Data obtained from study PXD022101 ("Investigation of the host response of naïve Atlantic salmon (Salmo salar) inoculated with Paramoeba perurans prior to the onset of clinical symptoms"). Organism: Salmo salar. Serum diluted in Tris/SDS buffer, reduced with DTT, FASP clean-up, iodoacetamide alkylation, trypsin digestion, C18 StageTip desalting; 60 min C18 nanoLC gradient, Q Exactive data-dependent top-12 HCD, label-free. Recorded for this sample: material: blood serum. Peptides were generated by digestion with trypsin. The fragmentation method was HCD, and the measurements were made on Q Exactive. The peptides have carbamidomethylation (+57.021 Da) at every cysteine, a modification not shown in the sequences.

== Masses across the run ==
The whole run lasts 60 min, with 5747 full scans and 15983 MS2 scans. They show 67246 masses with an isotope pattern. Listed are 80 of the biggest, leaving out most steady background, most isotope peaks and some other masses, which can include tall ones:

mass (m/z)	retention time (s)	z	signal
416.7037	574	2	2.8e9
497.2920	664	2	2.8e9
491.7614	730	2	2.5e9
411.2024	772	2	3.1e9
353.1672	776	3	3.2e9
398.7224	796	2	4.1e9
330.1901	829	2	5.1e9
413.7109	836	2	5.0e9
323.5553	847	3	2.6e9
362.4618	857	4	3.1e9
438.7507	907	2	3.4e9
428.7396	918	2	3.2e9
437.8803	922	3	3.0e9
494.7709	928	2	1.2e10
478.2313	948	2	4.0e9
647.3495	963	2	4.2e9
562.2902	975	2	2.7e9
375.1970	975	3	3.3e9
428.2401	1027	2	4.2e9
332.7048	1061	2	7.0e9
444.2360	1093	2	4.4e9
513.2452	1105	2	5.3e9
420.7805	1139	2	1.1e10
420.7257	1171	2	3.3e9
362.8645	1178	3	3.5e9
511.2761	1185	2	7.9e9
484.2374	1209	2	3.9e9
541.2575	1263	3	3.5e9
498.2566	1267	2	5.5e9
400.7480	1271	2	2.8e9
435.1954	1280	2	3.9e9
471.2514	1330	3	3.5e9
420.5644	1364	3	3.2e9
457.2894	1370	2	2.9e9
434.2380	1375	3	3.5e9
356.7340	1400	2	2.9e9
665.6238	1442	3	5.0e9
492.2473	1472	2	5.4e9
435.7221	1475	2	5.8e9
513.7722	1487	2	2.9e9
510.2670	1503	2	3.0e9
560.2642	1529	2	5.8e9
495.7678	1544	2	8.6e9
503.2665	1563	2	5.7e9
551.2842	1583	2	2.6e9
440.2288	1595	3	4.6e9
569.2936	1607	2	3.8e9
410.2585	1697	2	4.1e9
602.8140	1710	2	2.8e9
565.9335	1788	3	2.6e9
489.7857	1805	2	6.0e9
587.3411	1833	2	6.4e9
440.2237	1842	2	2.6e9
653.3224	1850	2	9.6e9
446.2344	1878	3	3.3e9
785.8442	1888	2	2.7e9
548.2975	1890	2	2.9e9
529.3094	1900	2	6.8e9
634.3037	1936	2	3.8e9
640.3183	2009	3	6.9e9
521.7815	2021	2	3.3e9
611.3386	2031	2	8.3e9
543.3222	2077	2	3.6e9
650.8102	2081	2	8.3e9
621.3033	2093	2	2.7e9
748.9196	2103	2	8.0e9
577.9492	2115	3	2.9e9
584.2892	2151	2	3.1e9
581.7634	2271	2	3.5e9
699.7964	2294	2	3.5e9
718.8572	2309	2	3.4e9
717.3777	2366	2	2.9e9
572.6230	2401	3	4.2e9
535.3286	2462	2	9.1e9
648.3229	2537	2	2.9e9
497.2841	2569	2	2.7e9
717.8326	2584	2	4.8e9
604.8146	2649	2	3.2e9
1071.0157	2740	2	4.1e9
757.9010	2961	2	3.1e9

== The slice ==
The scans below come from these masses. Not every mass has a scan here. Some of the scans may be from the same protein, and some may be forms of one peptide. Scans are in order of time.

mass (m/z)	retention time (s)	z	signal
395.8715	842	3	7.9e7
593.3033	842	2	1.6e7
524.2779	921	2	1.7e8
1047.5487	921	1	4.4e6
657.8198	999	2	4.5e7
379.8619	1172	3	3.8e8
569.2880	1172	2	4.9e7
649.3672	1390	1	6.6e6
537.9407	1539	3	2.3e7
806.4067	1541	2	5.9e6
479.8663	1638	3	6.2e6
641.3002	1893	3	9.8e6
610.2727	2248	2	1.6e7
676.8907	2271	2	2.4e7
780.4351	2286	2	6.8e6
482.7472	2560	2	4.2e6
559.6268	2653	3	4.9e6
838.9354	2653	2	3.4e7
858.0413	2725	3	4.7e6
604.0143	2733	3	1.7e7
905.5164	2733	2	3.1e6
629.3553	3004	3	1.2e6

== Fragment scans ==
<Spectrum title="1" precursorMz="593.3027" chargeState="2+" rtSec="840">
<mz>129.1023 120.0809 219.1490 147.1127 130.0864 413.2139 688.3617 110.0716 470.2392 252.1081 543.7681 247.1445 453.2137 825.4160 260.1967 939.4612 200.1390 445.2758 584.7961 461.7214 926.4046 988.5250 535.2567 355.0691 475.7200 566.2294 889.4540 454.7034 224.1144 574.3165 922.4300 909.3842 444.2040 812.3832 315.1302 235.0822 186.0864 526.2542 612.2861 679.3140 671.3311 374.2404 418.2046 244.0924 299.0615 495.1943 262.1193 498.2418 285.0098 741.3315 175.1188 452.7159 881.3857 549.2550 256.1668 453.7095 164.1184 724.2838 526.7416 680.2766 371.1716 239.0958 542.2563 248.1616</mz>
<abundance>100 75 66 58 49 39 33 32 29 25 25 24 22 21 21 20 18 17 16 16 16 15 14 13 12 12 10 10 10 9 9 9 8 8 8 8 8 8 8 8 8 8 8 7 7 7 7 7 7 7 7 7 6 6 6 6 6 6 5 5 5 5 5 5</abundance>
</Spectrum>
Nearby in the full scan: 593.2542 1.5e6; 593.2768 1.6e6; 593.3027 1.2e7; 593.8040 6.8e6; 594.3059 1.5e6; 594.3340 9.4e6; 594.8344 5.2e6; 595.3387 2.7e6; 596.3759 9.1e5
Possible identities:
* VFNHNEANLK 0.99
Identified fragments:
110.0716 → Imm-H
120.0809 → Imm-F
129.1023 → y1-H2O
130.0864 → y1-NH3
147.1127 → y1
186.0864 → internal-AN
219.1490 → a2
224.1144 → internal-NH-CO
244.0924 → internal-NE
247.1445 → b2
252.1081 → internal-NH
260.1967 → y2
262.1193 → internal-FN
315.1302 → internal-NEA
371.1716 → b6++
374.2404 → y3
413.2139 → y7++
445.2758 → y4
454.7034 → b8-H2O++
461.7214 → y8-NH3++
470.2392 → y8++
495.1943 → internal-NHNE
498.2418 → b4
535.2567 → y9-NH3++
543.7681 → y9++
574.3165 → y5
584.7961 → precursor-NH3++
612.2861 → b5
671.3311 → y6-NH3
688.3617 → y6
741.3315 → b6
825.4160 → y7
909.3842 → b8-NH3
922.4300 → y8-NH3
926.4046 → b8
939.4612 → y8

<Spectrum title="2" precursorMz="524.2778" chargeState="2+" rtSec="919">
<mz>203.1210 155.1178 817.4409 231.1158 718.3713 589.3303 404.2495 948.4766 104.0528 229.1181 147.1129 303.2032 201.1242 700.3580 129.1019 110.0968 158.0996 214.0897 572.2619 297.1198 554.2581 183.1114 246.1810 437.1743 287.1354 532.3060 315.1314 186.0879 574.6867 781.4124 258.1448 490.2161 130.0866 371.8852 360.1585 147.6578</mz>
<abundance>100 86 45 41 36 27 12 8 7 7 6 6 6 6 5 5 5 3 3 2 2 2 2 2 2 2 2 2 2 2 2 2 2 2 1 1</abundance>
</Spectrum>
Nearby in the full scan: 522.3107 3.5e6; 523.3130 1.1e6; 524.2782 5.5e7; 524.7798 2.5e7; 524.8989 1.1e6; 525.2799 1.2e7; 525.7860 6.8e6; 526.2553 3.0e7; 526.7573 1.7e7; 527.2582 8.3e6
Possible identities:
* VMVEGQTGVK 0.99
Identified fragments:
104.0528 → Imm-M
129.1019 → y1-H2O
130.0866 → y1-NH3
147.1129 → y1
186.0879 → internal-GQ
201.1242 → internal-VE-CO
203.1210 → a2
229.1181 → internal-VE
231.1158 → b2
246.1810 → y2
258.1448 → y5-NH3++
287.1354 → internal-GQT
297.1198 → internal-EGQ-H2O
303.2032 → y3
315.1314 → internal-EGQ
360.1585 → internal-MVE
404.2495 → y4
532.3060 → y5
589.3303 → y6
700.3580 → y7-H2O
718.3713 → y7
817.4409 → y8
948.4766 → y9

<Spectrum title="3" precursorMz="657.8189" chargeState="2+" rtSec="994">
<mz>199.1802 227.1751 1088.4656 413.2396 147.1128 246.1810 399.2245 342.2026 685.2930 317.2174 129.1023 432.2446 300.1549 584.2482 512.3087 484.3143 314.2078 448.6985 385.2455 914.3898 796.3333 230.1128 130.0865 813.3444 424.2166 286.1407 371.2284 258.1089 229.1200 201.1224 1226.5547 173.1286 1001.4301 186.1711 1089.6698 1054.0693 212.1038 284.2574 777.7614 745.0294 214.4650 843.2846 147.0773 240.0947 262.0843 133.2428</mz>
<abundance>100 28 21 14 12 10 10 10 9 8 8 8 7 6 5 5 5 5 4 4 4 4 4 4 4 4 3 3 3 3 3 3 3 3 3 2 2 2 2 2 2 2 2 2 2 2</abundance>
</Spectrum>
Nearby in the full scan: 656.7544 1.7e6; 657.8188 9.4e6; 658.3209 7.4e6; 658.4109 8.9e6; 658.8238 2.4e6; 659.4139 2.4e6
Possible identities:
* LISSTQTCNYK 0.99
Identified fragments:
129.1023 → y1-H2O
130.0865 → y1-NH3
147.1128 → y1
173.1286 → internal-IS-CO
199.1802 → a2
201.1224 → internal-IS
212.1038 → internal-TQ-H2O
227.1751 → b2
230.1128 → internal-TQ
262.0843 → internal-TC
314.2078 → b3
424.2166 → y3
448.6985 → y7-H2O++
584.2482 → y4
685.2930 → y5
796.3333 → y6-NH3
813.3444 → y6
914.3898 → y7
1001.4301 → y8
1088.4656 → y9

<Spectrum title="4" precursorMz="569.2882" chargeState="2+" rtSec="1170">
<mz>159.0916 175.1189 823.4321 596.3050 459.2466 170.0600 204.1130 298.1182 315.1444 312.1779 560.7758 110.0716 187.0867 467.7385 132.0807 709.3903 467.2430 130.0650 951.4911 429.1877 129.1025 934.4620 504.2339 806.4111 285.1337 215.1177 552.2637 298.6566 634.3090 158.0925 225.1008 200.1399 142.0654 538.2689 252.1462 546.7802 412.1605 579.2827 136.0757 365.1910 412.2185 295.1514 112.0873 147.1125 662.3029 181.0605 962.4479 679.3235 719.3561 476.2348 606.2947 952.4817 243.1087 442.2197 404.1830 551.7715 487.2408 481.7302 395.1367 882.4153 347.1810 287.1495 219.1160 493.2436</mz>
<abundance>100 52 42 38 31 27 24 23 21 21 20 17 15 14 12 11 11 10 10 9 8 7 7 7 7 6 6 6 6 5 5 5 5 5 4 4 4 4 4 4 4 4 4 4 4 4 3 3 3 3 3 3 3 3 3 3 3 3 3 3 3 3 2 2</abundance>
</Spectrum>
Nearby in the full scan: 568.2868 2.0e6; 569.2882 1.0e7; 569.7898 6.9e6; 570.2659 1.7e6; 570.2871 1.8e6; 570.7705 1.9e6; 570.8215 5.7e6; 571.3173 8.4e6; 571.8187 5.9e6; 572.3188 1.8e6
Possible identities:
* WQNIHFHR 0.99
Identified fragments:
110.0716 → Imm-H
112.0873 → Imm-R-NH3
158.0925 → y1-NH3
159.0916 → Imm-W
175.1189 → y1
243.1087 → internal-QN
285.1337 → internal-HF
287.1495 → a2
295.1514 → y2-NH3
298.1182 → b2-NH3
298.6566 → y4++
312.1779 → y2
315.1444 → b2
365.1910 → internal-NIH
412.1605 → b3-NH3
412.2185 → y6++
429.1877 → b3
442.2197 → y3-NH3
459.2466 → y3
467.7385 → y7-NH3++
560.7758 → precursor-NH3++
579.2827 → y4-NH3
596.3050 → y4
662.3029 → b5-NH3
709.3903 → y5
806.4111 → y6-NH3
823.4321 → y6
934.4620 → y7-NH3
951.4911 → y7

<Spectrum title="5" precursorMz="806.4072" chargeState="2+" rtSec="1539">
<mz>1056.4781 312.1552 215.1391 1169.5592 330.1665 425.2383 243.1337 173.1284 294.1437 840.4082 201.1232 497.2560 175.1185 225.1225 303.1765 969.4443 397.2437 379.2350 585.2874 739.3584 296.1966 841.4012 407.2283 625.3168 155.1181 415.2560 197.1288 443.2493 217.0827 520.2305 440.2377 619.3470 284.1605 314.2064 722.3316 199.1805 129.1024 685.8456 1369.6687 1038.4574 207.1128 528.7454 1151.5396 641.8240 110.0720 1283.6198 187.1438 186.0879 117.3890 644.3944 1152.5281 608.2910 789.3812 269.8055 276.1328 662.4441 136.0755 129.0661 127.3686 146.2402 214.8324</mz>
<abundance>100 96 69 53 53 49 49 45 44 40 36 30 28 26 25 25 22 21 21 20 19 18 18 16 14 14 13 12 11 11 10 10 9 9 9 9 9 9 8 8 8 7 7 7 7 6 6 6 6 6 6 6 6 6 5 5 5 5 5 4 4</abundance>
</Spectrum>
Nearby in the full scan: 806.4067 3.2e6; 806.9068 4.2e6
Possible identities:
* ELSILSETNQGHQR 0.99
Identified fragments:
110.0720 → Imm-H
173.1284 → internal-LS-CO
175.1185 → y1
186.0879 → internal-QG
201.1232 → internal-LS
215.1391 → a2
217.0827 → internal-SE
225.1225 → b2-H2O
243.1337 → b2
296.1966 → internal-LSI-H2O
303.1765 → y2
312.1552 → b3-H2O
314.2064 → internal-LSI
330.1665 → b3
415.2560 → a4
425.2383 → b4-H2O
440.2377 → y3
443.2493 → b4
497.2560 → y4
520.2305 → y9-NH3++
528.7454 → y9++
585.2874 → y10++
608.2910 → y5-NH3
625.3168 → y5
641.8240 → y11++
722.3316 → y6-NH3
739.3584 → y6
840.4082 → y7
969.4443 → y8
1038.4574 → y9-H2O
1056.4781 → y9
1151.5396 → y10-H2O
1152.5281 → y10-NH3
1169.5592 → y10
1369.6687 → y12

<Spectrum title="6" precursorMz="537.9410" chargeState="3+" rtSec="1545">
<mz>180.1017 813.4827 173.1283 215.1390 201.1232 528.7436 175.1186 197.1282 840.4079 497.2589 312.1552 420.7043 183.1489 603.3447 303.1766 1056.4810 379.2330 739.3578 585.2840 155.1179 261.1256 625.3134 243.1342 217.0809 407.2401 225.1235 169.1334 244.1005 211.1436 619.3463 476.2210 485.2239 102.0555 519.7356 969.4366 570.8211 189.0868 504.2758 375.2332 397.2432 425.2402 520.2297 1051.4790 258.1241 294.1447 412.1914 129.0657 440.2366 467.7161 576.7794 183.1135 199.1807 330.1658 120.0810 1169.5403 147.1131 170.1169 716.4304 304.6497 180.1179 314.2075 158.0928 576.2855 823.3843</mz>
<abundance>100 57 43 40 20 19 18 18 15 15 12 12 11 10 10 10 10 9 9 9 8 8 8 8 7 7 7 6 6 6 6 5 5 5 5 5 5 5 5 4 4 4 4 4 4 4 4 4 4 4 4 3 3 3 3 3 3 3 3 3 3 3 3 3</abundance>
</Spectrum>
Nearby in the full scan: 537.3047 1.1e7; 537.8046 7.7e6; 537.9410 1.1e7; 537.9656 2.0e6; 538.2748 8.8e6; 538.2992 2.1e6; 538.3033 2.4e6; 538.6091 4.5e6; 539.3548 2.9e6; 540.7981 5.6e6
The same neutral mass as scan 5, in a different charge state and at about the same time. Shared peaks include scan 5's y4, y5, y6, y7, y8, y9, y9++ and y10++.
Possible identities:
* ELSILSETNQGHQR 0.99
Identified fragments:
102.0555 → a1
158.0928 → y1-NH3
175.1186 → y1
215.1390 → a2
225.1235 → b2-H2O
243.1342 → b2
303.1766 → y2
304.6497 → y5-NH3++
312.1552 → b3-H2O
314.2075 → internal-LSI
330.1658 → b3
412.1914 → y7-NH3++
420.7043 → y7++
425.2402 → b4-H2O
440.2366 → y3
476.2210 → y8-H2O++
485.2239 → y8++
497.2589 → y4
519.7356 → y9-H2O++
520.2297 → y9-NH3++
528.7436 → y9++
576.2855 → y10-H2O++
576.7794 → y10-NH3++
585.2840 → y10++
625.3134 → y5
739.3578 → y6
823.3843 → y7-NH3
840.4079 → y7
969.4366 → y8
1056.4810 → y9
Probably mixed in: LM[+15.9949]PIVETVR, charge 2, m/z 537.30; its peaks: b2 261.1256, y3 375.2332, y4 504.2758, y5 603.3447, y6 716.4304, y7 813.4827

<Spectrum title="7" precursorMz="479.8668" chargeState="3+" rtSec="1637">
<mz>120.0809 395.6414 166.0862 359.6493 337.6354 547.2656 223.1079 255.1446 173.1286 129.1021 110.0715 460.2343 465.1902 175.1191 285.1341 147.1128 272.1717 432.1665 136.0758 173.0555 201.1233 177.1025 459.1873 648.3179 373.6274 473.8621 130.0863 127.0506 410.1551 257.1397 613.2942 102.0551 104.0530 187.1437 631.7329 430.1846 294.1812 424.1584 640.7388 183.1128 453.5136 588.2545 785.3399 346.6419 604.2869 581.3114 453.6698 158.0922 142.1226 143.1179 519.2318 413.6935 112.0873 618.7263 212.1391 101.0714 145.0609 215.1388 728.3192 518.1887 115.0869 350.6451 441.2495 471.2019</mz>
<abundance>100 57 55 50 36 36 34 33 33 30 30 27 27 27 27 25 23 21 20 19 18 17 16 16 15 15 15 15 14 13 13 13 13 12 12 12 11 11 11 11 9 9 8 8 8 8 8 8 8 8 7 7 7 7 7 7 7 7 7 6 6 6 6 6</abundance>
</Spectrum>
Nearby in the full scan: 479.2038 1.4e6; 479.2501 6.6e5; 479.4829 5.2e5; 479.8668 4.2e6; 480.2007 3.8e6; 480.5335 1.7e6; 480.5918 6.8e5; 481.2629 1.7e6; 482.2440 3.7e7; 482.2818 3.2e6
Possible identities:
* LTQYMDTSGMPR + a calcium ion in place of two protons (+37.947 Da) (site open) 0.90
Identified fragments:
101.0714 → Imm-Q
104.0530 → Imm-M
112.0873 → Imm-R-NH3
136.0758 → Imm-Y
158.0922 → y1-NH3
175.1191 → y1
187.1437 → a2
215.1388 → b2
255.1446 → y2-NH3
272.1717 → y2
460.2343 → y4
473.8621 → precursor-H2O+++
547.2656 → y5
648.3179 → y6

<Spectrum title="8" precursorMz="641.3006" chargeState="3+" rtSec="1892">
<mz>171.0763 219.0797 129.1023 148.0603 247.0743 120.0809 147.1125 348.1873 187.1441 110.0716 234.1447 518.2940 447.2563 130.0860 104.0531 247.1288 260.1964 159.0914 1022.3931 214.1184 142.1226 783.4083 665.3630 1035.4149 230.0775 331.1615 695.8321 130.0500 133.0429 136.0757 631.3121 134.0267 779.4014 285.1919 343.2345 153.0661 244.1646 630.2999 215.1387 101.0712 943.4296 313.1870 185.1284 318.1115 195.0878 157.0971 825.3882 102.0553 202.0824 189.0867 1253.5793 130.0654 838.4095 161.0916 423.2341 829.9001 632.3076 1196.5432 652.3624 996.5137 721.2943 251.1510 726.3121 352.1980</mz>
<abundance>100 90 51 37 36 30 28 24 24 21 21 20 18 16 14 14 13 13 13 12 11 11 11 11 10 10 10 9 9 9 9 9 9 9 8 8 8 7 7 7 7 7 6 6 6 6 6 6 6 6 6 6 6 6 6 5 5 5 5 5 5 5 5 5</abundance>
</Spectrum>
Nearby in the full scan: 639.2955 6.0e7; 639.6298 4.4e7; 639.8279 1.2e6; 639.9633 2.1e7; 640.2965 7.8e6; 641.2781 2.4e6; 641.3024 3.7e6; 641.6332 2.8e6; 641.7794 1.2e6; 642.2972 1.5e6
Possible identities:
* DMATLHGVCGTNFAVNSK 0.99
Identified fragments:
104.0531 → Imm-M
110.0716 → Imm-H
120.0809 → Imm-F
129.1023 → y1-H2O
130.0860 → y1-NH3
133.0429 → Imm-C(cam)
147.1125 → y1
157.0971 → internal-GV
187.1441 → internal-TL-CO
195.0878 → internal-HG
202.0824 → internal-NS
214.1184 → internal-VN
215.1387 → internal-TL
219.0797 → a2
234.1447 → y2
247.0743 → b2
251.1510 → internal-LH
318.1115 → b3
331.1615 → y3-NH3
348.1873 → y3
352.1980 → internal-TLH
423.2341 → internal-ATLH
447.2563 → y4
518.2940 → y5
665.3630 → y6
695.8321 → y13++
726.3121 → b7
779.4014 → y7
825.3882 → b8
829.9001 → y16-NH3++
838.4095 → y16++
1253.5793 → y12

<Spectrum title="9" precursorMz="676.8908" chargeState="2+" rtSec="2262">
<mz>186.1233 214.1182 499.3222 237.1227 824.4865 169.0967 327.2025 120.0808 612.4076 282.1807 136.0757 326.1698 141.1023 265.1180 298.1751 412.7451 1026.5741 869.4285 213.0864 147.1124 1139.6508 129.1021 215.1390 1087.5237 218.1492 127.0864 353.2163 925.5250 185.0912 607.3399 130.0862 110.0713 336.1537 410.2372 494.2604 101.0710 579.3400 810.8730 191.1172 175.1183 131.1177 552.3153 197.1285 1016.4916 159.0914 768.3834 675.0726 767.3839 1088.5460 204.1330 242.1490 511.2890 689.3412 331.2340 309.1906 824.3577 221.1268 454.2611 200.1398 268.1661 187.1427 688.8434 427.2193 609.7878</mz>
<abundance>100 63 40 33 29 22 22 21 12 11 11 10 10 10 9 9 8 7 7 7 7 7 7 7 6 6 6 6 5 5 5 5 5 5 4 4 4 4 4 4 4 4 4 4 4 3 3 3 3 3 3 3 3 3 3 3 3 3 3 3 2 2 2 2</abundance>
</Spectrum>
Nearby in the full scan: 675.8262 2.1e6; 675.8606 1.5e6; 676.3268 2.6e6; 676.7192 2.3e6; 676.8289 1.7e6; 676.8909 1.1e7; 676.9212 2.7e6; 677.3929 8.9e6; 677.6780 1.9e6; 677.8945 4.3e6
Possible identities:
* NVLTTPDIPAIAK 0.99
Identified fragments:
129.1021 → y1-H2O
130.0862 → y1-NH3
141.1023 → internal-PA-CO
147.1124 → y1
169.0967 → internal-PA
185.0912 → internal-PD-CO
186.1233 → a2
187.1427 → internal-LT-CO
197.1285 → internal-LT-H2O
200.1398 → y2-H2O
213.0864 → internal-PD
214.1182 → b2
215.1390 → internal-LT
218.1492 → y2
282.1807 → internal-IPA
309.1906 → b3-H2O
326.1698 → internal-PDI
327.2025 → b3
331.2340 → y3
353.2163 → internal-PAIA
410.2372 → b4-H2O
412.7451 → y8++
427.2193 → internal-TPDI
454.2611 → y9-H2O++
494.2604 → internal-PDIPA
499.3222 → y5
511.2890 → b5-H2O
607.3399 → internal-PDIPAI
612.4076 → y6
824.4865 → y8
925.5250 → y9
1026.5741 → y10
1139.6508 → y11

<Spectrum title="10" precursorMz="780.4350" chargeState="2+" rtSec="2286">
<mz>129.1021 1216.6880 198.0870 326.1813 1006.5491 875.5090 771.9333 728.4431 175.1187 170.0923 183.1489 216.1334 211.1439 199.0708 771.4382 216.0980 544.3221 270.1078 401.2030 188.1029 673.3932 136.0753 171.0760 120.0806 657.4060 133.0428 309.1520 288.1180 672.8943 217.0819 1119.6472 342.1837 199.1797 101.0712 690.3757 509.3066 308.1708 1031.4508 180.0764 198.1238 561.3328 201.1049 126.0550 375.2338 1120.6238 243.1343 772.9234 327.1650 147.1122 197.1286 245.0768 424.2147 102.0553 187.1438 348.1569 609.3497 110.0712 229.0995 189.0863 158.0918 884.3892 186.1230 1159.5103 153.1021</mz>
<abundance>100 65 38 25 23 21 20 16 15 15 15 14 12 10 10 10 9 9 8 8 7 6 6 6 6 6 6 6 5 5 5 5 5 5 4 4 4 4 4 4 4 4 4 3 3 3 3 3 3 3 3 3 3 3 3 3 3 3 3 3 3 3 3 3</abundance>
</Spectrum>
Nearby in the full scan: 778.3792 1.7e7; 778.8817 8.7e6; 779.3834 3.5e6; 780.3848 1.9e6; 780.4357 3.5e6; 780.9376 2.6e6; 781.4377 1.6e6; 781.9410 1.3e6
Possible identities:
* QSKPIMFALGNVVR 0.90
Identified fragments:
101.0712 → a1
120.0806 → Imm-F
158.0918 → y1-NH3
175.1187 → y1
183.1489 → internal-PI-CO
188.1029 → a2
198.0870 → b2-H2O
198.1238 → internal-SK-H2O
199.0708 → b2-NH3
211.1439 → internal-PI
216.0980 → b2
216.1334 → internal-SK
326.1813 → b3-H2O
327.1650 → b3-NH3
342.1837 → internal-PIM
424.2147 → b4-NH3
544.3221 → y5
657.4060 → y6
672.8943 → y12++
673.3932 → y12++ M+1
728.4431 → y7
771.4382 → precursor-H2O++
771.9333 → precursor-NH3++
875.5090 → y8
1006.5491 → y9
1119.6472 → y10
1216.6880 → y11

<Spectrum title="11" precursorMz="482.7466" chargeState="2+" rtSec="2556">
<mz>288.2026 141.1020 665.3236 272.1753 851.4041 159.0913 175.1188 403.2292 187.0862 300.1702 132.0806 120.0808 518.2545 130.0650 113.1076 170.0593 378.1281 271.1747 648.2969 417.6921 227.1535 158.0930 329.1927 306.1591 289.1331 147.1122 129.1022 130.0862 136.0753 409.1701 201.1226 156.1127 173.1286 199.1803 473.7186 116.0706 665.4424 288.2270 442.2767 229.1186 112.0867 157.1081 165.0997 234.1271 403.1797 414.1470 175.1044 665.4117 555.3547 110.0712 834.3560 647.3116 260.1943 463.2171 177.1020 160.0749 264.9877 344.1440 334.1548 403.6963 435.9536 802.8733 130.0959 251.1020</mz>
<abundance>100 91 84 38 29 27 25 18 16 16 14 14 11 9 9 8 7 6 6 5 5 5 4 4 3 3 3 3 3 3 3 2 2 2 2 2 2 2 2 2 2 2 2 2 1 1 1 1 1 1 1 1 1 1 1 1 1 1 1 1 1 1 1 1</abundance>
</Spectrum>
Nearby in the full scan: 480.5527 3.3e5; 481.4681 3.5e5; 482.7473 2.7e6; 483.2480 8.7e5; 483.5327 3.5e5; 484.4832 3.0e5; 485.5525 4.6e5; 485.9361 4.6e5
Possible identities:
* IWFDDLR 0.99
Identified fragments:
112.0867 → Imm-R-NH3
120.0808 → Imm-F
157.1081 → y1-H2O
158.0930 → y1-NH3
159.0913 → Imm-W
175.1188 → y1
201.1226 → internal-DL-CO
229.1186 → internal-DL
271.1747 → y2-NH3
272.1753 → a2
288.2026 → y2
300.1702 → b2
306.1591 → internal-WF-CO
334.1548 → internal-WF
344.1440 → internal-DDL
378.1281 → internal-FDD
403.2292 → y3
417.6921 → y6-NH3++
518.2545 → y4
647.3116 → y5-H2O
648.2969 → y5-NH3
665.3236 → y5
851.4041 → y6

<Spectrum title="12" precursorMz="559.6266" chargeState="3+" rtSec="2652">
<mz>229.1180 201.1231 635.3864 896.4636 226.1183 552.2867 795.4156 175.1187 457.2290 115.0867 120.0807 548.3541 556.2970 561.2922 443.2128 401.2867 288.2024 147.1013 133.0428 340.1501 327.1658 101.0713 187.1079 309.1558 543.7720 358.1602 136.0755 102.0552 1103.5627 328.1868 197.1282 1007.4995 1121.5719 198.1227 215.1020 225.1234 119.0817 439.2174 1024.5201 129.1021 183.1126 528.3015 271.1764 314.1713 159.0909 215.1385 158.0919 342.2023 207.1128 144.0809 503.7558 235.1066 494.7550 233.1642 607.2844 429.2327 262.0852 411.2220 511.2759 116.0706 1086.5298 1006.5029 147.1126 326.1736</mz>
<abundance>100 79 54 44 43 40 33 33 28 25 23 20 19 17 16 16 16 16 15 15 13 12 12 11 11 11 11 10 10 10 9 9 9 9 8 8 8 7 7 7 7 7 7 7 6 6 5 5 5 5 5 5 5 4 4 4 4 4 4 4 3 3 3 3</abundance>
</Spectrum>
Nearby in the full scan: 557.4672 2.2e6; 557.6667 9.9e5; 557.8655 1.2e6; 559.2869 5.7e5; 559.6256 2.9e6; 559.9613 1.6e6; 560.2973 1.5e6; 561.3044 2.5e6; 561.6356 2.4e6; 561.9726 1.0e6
Possible identities:
* VEIDVPQTCSFILR 0.99
Identified fragments:
101.0713 → Imm-Q
102.0552 → Imm-E
120.0807 → Imm-F
133.0428 → Imm-C(cam)
158.0919 → y1-NH3
175.1187 → y1
187.1079 → internal-DV-CO
197.1282 → internal-VP
198.1227 → internal-PQ-CO
201.1231 → a2
207.1128 → internal-SF-CO
215.1020 → internal-DV
226.1183 → internal-PQ
229.1180 → b2
235.1066 → internal-SF
262.0852 → internal-TC
271.1764 → y2-NH3
288.2024 → y2
309.1558 → internal-PQT-H2O
327.1658 → internal-PQT
328.1868 → internal-IDV
340.1501 → internal-EID-H2O
342.2023 → b3
358.1602 → internal-EID
401.2867 → y3
429.2327 → a4
439.2174 → b4-H2O
457.2290 → b4
503.7558 → y8-H2O++
528.3015 → a5
548.3541 → y4
552.2867 → y9-H2O++
556.2970 → b5
561.2922 → y9++
635.3864 → y5
795.4156 → y6
896.4636 → y7
1006.5029 → y8-H2O
1007.4995 → y8-NH3
1024.5201 → y8
1103.5627 → y9-H2O
1121.5719 → y9

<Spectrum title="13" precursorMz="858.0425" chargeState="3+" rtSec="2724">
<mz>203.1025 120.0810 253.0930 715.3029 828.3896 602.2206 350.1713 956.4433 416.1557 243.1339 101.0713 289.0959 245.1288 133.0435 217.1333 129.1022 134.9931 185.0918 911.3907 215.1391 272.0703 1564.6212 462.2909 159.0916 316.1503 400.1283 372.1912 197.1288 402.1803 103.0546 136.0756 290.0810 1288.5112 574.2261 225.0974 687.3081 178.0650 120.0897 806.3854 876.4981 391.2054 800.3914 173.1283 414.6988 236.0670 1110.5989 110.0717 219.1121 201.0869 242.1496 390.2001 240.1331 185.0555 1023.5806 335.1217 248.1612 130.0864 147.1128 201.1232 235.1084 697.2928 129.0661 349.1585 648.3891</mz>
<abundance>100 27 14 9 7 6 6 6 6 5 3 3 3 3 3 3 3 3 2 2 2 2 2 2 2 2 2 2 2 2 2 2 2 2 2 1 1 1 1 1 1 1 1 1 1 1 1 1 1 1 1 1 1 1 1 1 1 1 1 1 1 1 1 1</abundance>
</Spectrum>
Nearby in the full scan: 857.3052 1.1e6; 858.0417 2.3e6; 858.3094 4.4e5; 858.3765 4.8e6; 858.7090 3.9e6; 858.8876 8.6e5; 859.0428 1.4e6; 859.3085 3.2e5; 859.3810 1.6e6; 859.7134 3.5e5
Possible identities:
* DHYGELLQGCDFEKECQLFPS 0.99
Identified fragments:
101.0713 → Imm-Q
110.0717 → Imm-H
120.0810 → Imm-F
133.0435 → Imm-C(cam)
136.0756 → Imm-Y
185.0918 → y2-H2O
203.1025 → y2
215.1391 → internal-EL-CO
217.1333 → internal-FP-CO
225.0974 → a2
242.1496 → internal-LQ
243.1339 → internal-EL
245.1288 → internal-FP
253.0930 → b2
272.0703 → internal-EC-H2O
289.0959 → internal-CQ
290.0810 → internal-EC
350.1713 → y3
402.1803 → internal-CQL
414.6988 → b7++
416.1557 → b3
574.2261 → a5
602.2206 → b5
687.3081 → a6
697.2928 → b6-H2O
715.3029 → b6
800.3914 → a7
828.3896 → b7
911.3907 → b15++
956.4433 → b8
1564.6212 → b13

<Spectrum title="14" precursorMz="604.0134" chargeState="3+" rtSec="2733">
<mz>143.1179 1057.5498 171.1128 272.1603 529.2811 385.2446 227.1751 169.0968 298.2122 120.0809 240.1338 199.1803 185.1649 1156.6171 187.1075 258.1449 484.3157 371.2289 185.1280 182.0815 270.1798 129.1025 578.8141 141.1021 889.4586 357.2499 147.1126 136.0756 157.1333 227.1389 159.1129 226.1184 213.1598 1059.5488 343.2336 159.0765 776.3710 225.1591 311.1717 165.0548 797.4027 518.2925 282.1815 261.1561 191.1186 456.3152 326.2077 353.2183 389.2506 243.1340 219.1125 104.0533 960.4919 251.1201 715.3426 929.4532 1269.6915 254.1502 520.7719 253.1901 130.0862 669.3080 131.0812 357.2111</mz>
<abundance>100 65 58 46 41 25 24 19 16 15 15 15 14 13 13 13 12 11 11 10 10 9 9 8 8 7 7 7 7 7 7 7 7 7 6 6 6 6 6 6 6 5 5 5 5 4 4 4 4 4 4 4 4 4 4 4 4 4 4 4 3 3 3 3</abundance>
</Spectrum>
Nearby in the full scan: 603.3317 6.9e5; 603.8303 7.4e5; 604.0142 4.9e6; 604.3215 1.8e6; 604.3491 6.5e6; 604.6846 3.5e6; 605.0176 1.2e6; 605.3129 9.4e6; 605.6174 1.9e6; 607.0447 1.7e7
Possible identities:
* GIVSALIVPALEEEKNK 0.99
Identified fragments:
129.1025 → y1-H2O
130.0862 → y1-NH3
131.0812 → y2++
141.1021 → internal-PA-CO
143.1179 → a2
147.1126 → y1
157.1333 → internal-AL-CO
159.0765 → internal-SA
159.1129 → internal-VS-CO
169.0968 → internal-PA
171.1128 → b2
185.1280 → internal-AL
185.1649 → internal-IV-CO
187.1075 → internal-VS
199.1803 → internal-LI-CO
213.1598 → internal-IV
227.1751 → internal-LI
240.1338 → internal-EK-H2O
243.1340 → internal-LE
254.1502 → internal-SAL-H2O
258.1449 → internal-EK
261.1561 → y2
270.1798 → b3
272.1603 → internal-SAL
282.1815 → internal-PAL
298.2122 → internal-ALI
357.2111 → b4
371.2289 → internal-IVSA
385.2446 → internal-SALI
389.2506 → y3
518.2925 → y4
520.7719 → y9-NH3++
529.2811 → y9++
578.8141 → y10++
669.3080 → internal-PALEEE
776.3710 → y6
889.4586 → y7
960.4919 → y8
1057.5498 → y9
1156.6171 → y10
1269.6915 → y11

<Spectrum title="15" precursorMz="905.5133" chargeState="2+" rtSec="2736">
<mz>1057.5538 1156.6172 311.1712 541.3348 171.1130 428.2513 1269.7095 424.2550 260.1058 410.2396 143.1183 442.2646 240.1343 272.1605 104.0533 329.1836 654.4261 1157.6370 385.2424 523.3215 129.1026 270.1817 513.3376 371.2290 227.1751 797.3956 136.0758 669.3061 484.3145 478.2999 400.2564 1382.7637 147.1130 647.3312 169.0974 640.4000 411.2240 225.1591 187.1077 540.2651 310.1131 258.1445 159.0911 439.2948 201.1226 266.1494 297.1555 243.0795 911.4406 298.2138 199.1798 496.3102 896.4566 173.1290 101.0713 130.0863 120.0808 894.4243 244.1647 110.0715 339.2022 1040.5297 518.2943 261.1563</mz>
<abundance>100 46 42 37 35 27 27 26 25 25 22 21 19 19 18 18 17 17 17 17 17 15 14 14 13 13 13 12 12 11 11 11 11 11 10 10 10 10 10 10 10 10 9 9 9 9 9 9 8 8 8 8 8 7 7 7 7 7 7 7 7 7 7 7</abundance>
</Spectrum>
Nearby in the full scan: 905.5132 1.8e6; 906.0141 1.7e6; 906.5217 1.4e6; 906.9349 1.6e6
Same neutral mass as scan 14, in a different charge state and at about the same time. Shared peaks include that scan's b2, b3, y1, y2, y4, y9, y10 and y11.
Possible identities:
* GIVSALIVPALEEEKNK 0.90
Identified fragments:
129.1026 → y1-H2O
130.0863 → y1-NH3
143.1183 → a2
147.1130 → y1
169.0974 → internal-PA
171.1130 → b2
187.1077 → internal-VS
199.1798 → internal-LI-CO
227.1751 → internal-LI
240.1343 → internal-EK-H2O
258.1445 → internal-EK
261.1563 → y2
270.1817 → b3
272.1605 → internal-SAL
298.2138 → internal-ALI
339.2022 → b4-H2O
371.2290 → internal-IVSA
385.2424 → internal-SALI
400.2564 → a5
410.2396 → b5-H2O
411.2240 → internal-PALE
428.2513 → b5
513.3376 → a6
518.2943 → y4
523.3215 → b6-H2O
540.2651 → internal-PALEE
541.3348 → b6
647.3312 → y5
654.4261 → b7
669.3061 → internal-PALEEE
1040.5297 → y9-NH3
1057.5538 → y9
1156.6172 → y10
1269.7095 → y11

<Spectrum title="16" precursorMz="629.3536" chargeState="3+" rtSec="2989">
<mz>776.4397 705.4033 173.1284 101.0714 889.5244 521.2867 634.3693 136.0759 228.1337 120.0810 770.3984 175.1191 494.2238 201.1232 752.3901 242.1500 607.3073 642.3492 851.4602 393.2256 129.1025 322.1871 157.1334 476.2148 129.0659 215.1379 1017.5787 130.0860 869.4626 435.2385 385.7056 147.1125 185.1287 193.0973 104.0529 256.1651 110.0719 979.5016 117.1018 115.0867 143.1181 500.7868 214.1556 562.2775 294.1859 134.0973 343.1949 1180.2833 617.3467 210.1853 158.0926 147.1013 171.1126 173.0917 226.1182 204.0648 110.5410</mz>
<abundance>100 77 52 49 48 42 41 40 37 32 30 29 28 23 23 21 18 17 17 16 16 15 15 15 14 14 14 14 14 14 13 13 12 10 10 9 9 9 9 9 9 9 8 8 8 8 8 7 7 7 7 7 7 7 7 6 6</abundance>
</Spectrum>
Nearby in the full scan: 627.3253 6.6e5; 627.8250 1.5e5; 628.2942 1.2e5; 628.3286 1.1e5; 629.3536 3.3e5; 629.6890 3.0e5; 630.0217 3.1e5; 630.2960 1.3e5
Possible identities:
* QPTTTLQVQLAAIQAFR 0.99
Identified fragments:
101.0714 → a1
120.0810 → Imm-F
157.1334 → internal-LA-CO
158.0926 → y1-NH3
175.1191 → y1
185.1287 → internal-LA
214.1556 → internal-LQ-CO
215.1379 → internal-TL
226.1182 → b2
228.1337 → internal-QV
242.1500 → internal-LQ
256.1651 → internal-LAA
322.1871 → y2
343.1949 → internal-TLQ
393.2256 → y3
500.7868 → y9-NH3++
521.2867 → y4
617.3467 → y5-NH3
634.3693 → y5
642.3492 → b6
705.4033 → y6
752.3901 → b7-H2O
770.3984 → b7
776.4397 → y7
851.4602 → b8-H2O
869.4626 → b8
889.5244 → y8
979.5016 → b9-H2O
1017.5787 → y9

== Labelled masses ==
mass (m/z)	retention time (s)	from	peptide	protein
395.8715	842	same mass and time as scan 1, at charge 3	VFNHNEANLK	Apolipoprotein B-100 (A0A1S3M854)
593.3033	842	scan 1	VFNHNEANLK	Apolipoprotein B-100 (A0A1S3M854)
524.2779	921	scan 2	VMVEGQTGVK	Apolipoprotein B-100 (A0A1S3M854)
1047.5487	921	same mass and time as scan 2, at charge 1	VMVEGQTGVK	Apolipoprotein B-100 (A0A1S3M854)
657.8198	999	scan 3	LISSTQTCNYK	Apolipoprotein B-100 (A0A1S3M854)
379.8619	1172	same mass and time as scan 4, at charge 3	WQNIHFHR	KCC2D
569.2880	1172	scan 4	WQNIHFHR	KCC2D
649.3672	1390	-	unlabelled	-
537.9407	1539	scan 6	ELSILSETNQGHQR	Apolipoprotein B-100 (A0A1S3M854)
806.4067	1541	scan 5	ELSILSETNQGHQR	Apolipoprotein B-100 (A0A1S3M854)
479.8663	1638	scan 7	LTQYMDTSGMPR + a calcium ion in place of two protons (+37.947 Da) (site open)	KCC2D
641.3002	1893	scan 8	DMATLHGVCGTNFAVNSK	Apolipoprotein B-100 (A0A1S3M854)
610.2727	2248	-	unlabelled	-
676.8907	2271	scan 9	NVLTTPDIPAIAK	Multiple inositol polyphosphate phosphatase 1 (A0A1S3N460)
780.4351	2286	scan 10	QSKPIMFALGNVVR	Apolipoprotein B-100 (A0A1S3M854)
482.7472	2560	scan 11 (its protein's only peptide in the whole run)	IWFDDLR	Macrophage receptor MARCO-like isoform X1 (A0A1S3NXV2) (rests on one peptide)
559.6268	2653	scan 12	VEIDVPQTCSFILR	Apolipoprotein B-100 (A0A1S3M854)
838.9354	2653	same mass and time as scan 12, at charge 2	VEIDVPQTCSFILR	Apolipoprotein B-100 (A0A1S3M854)
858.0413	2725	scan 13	DHYGELLQGCDFEKECQLFPS	Multiple inositol polyphosphate phosphatase 1 (A0A1S3N460)
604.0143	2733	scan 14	GIVSALIVPALEEEKNK	Apolipoprotein B-100 (A0A1S3M854)
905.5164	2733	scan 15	GIVSALIVPALEEEKNK	Apolipoprotein B-100 (A0A1S3M854)
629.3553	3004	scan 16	QPTTTLQVQLAAIQAFR	Apolipoprotein B-100 (A0A1S3M854)

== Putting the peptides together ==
- Scans 1, 2, 3, 5, 6, 8, 10, 12, 14, 15 and 16: 9 peptides of Apolipoprotein B-100 (LOC106571178, A0A1S3M854). These scans cover residues 72-85, 125-134, 151-185, 227-237, 287-296, 321-334, 427-440 and 506-522 of its 3313 residues.
- Scans 4 and 7: 2 peptides of Calcium/calmodulin-dependent protein kinase type II delta chain (KCC2D, C0PUT9). These scans cover residues 185-196 and 213-220 of its 229 residues.
- Scans 9 and 13: 2 peptides of Multiple inositol polyphosphate phosphatase 1 (LOC106577007, A0A1S3N460). These scans cover residues 27-39 and 446-466 of its 467 residues.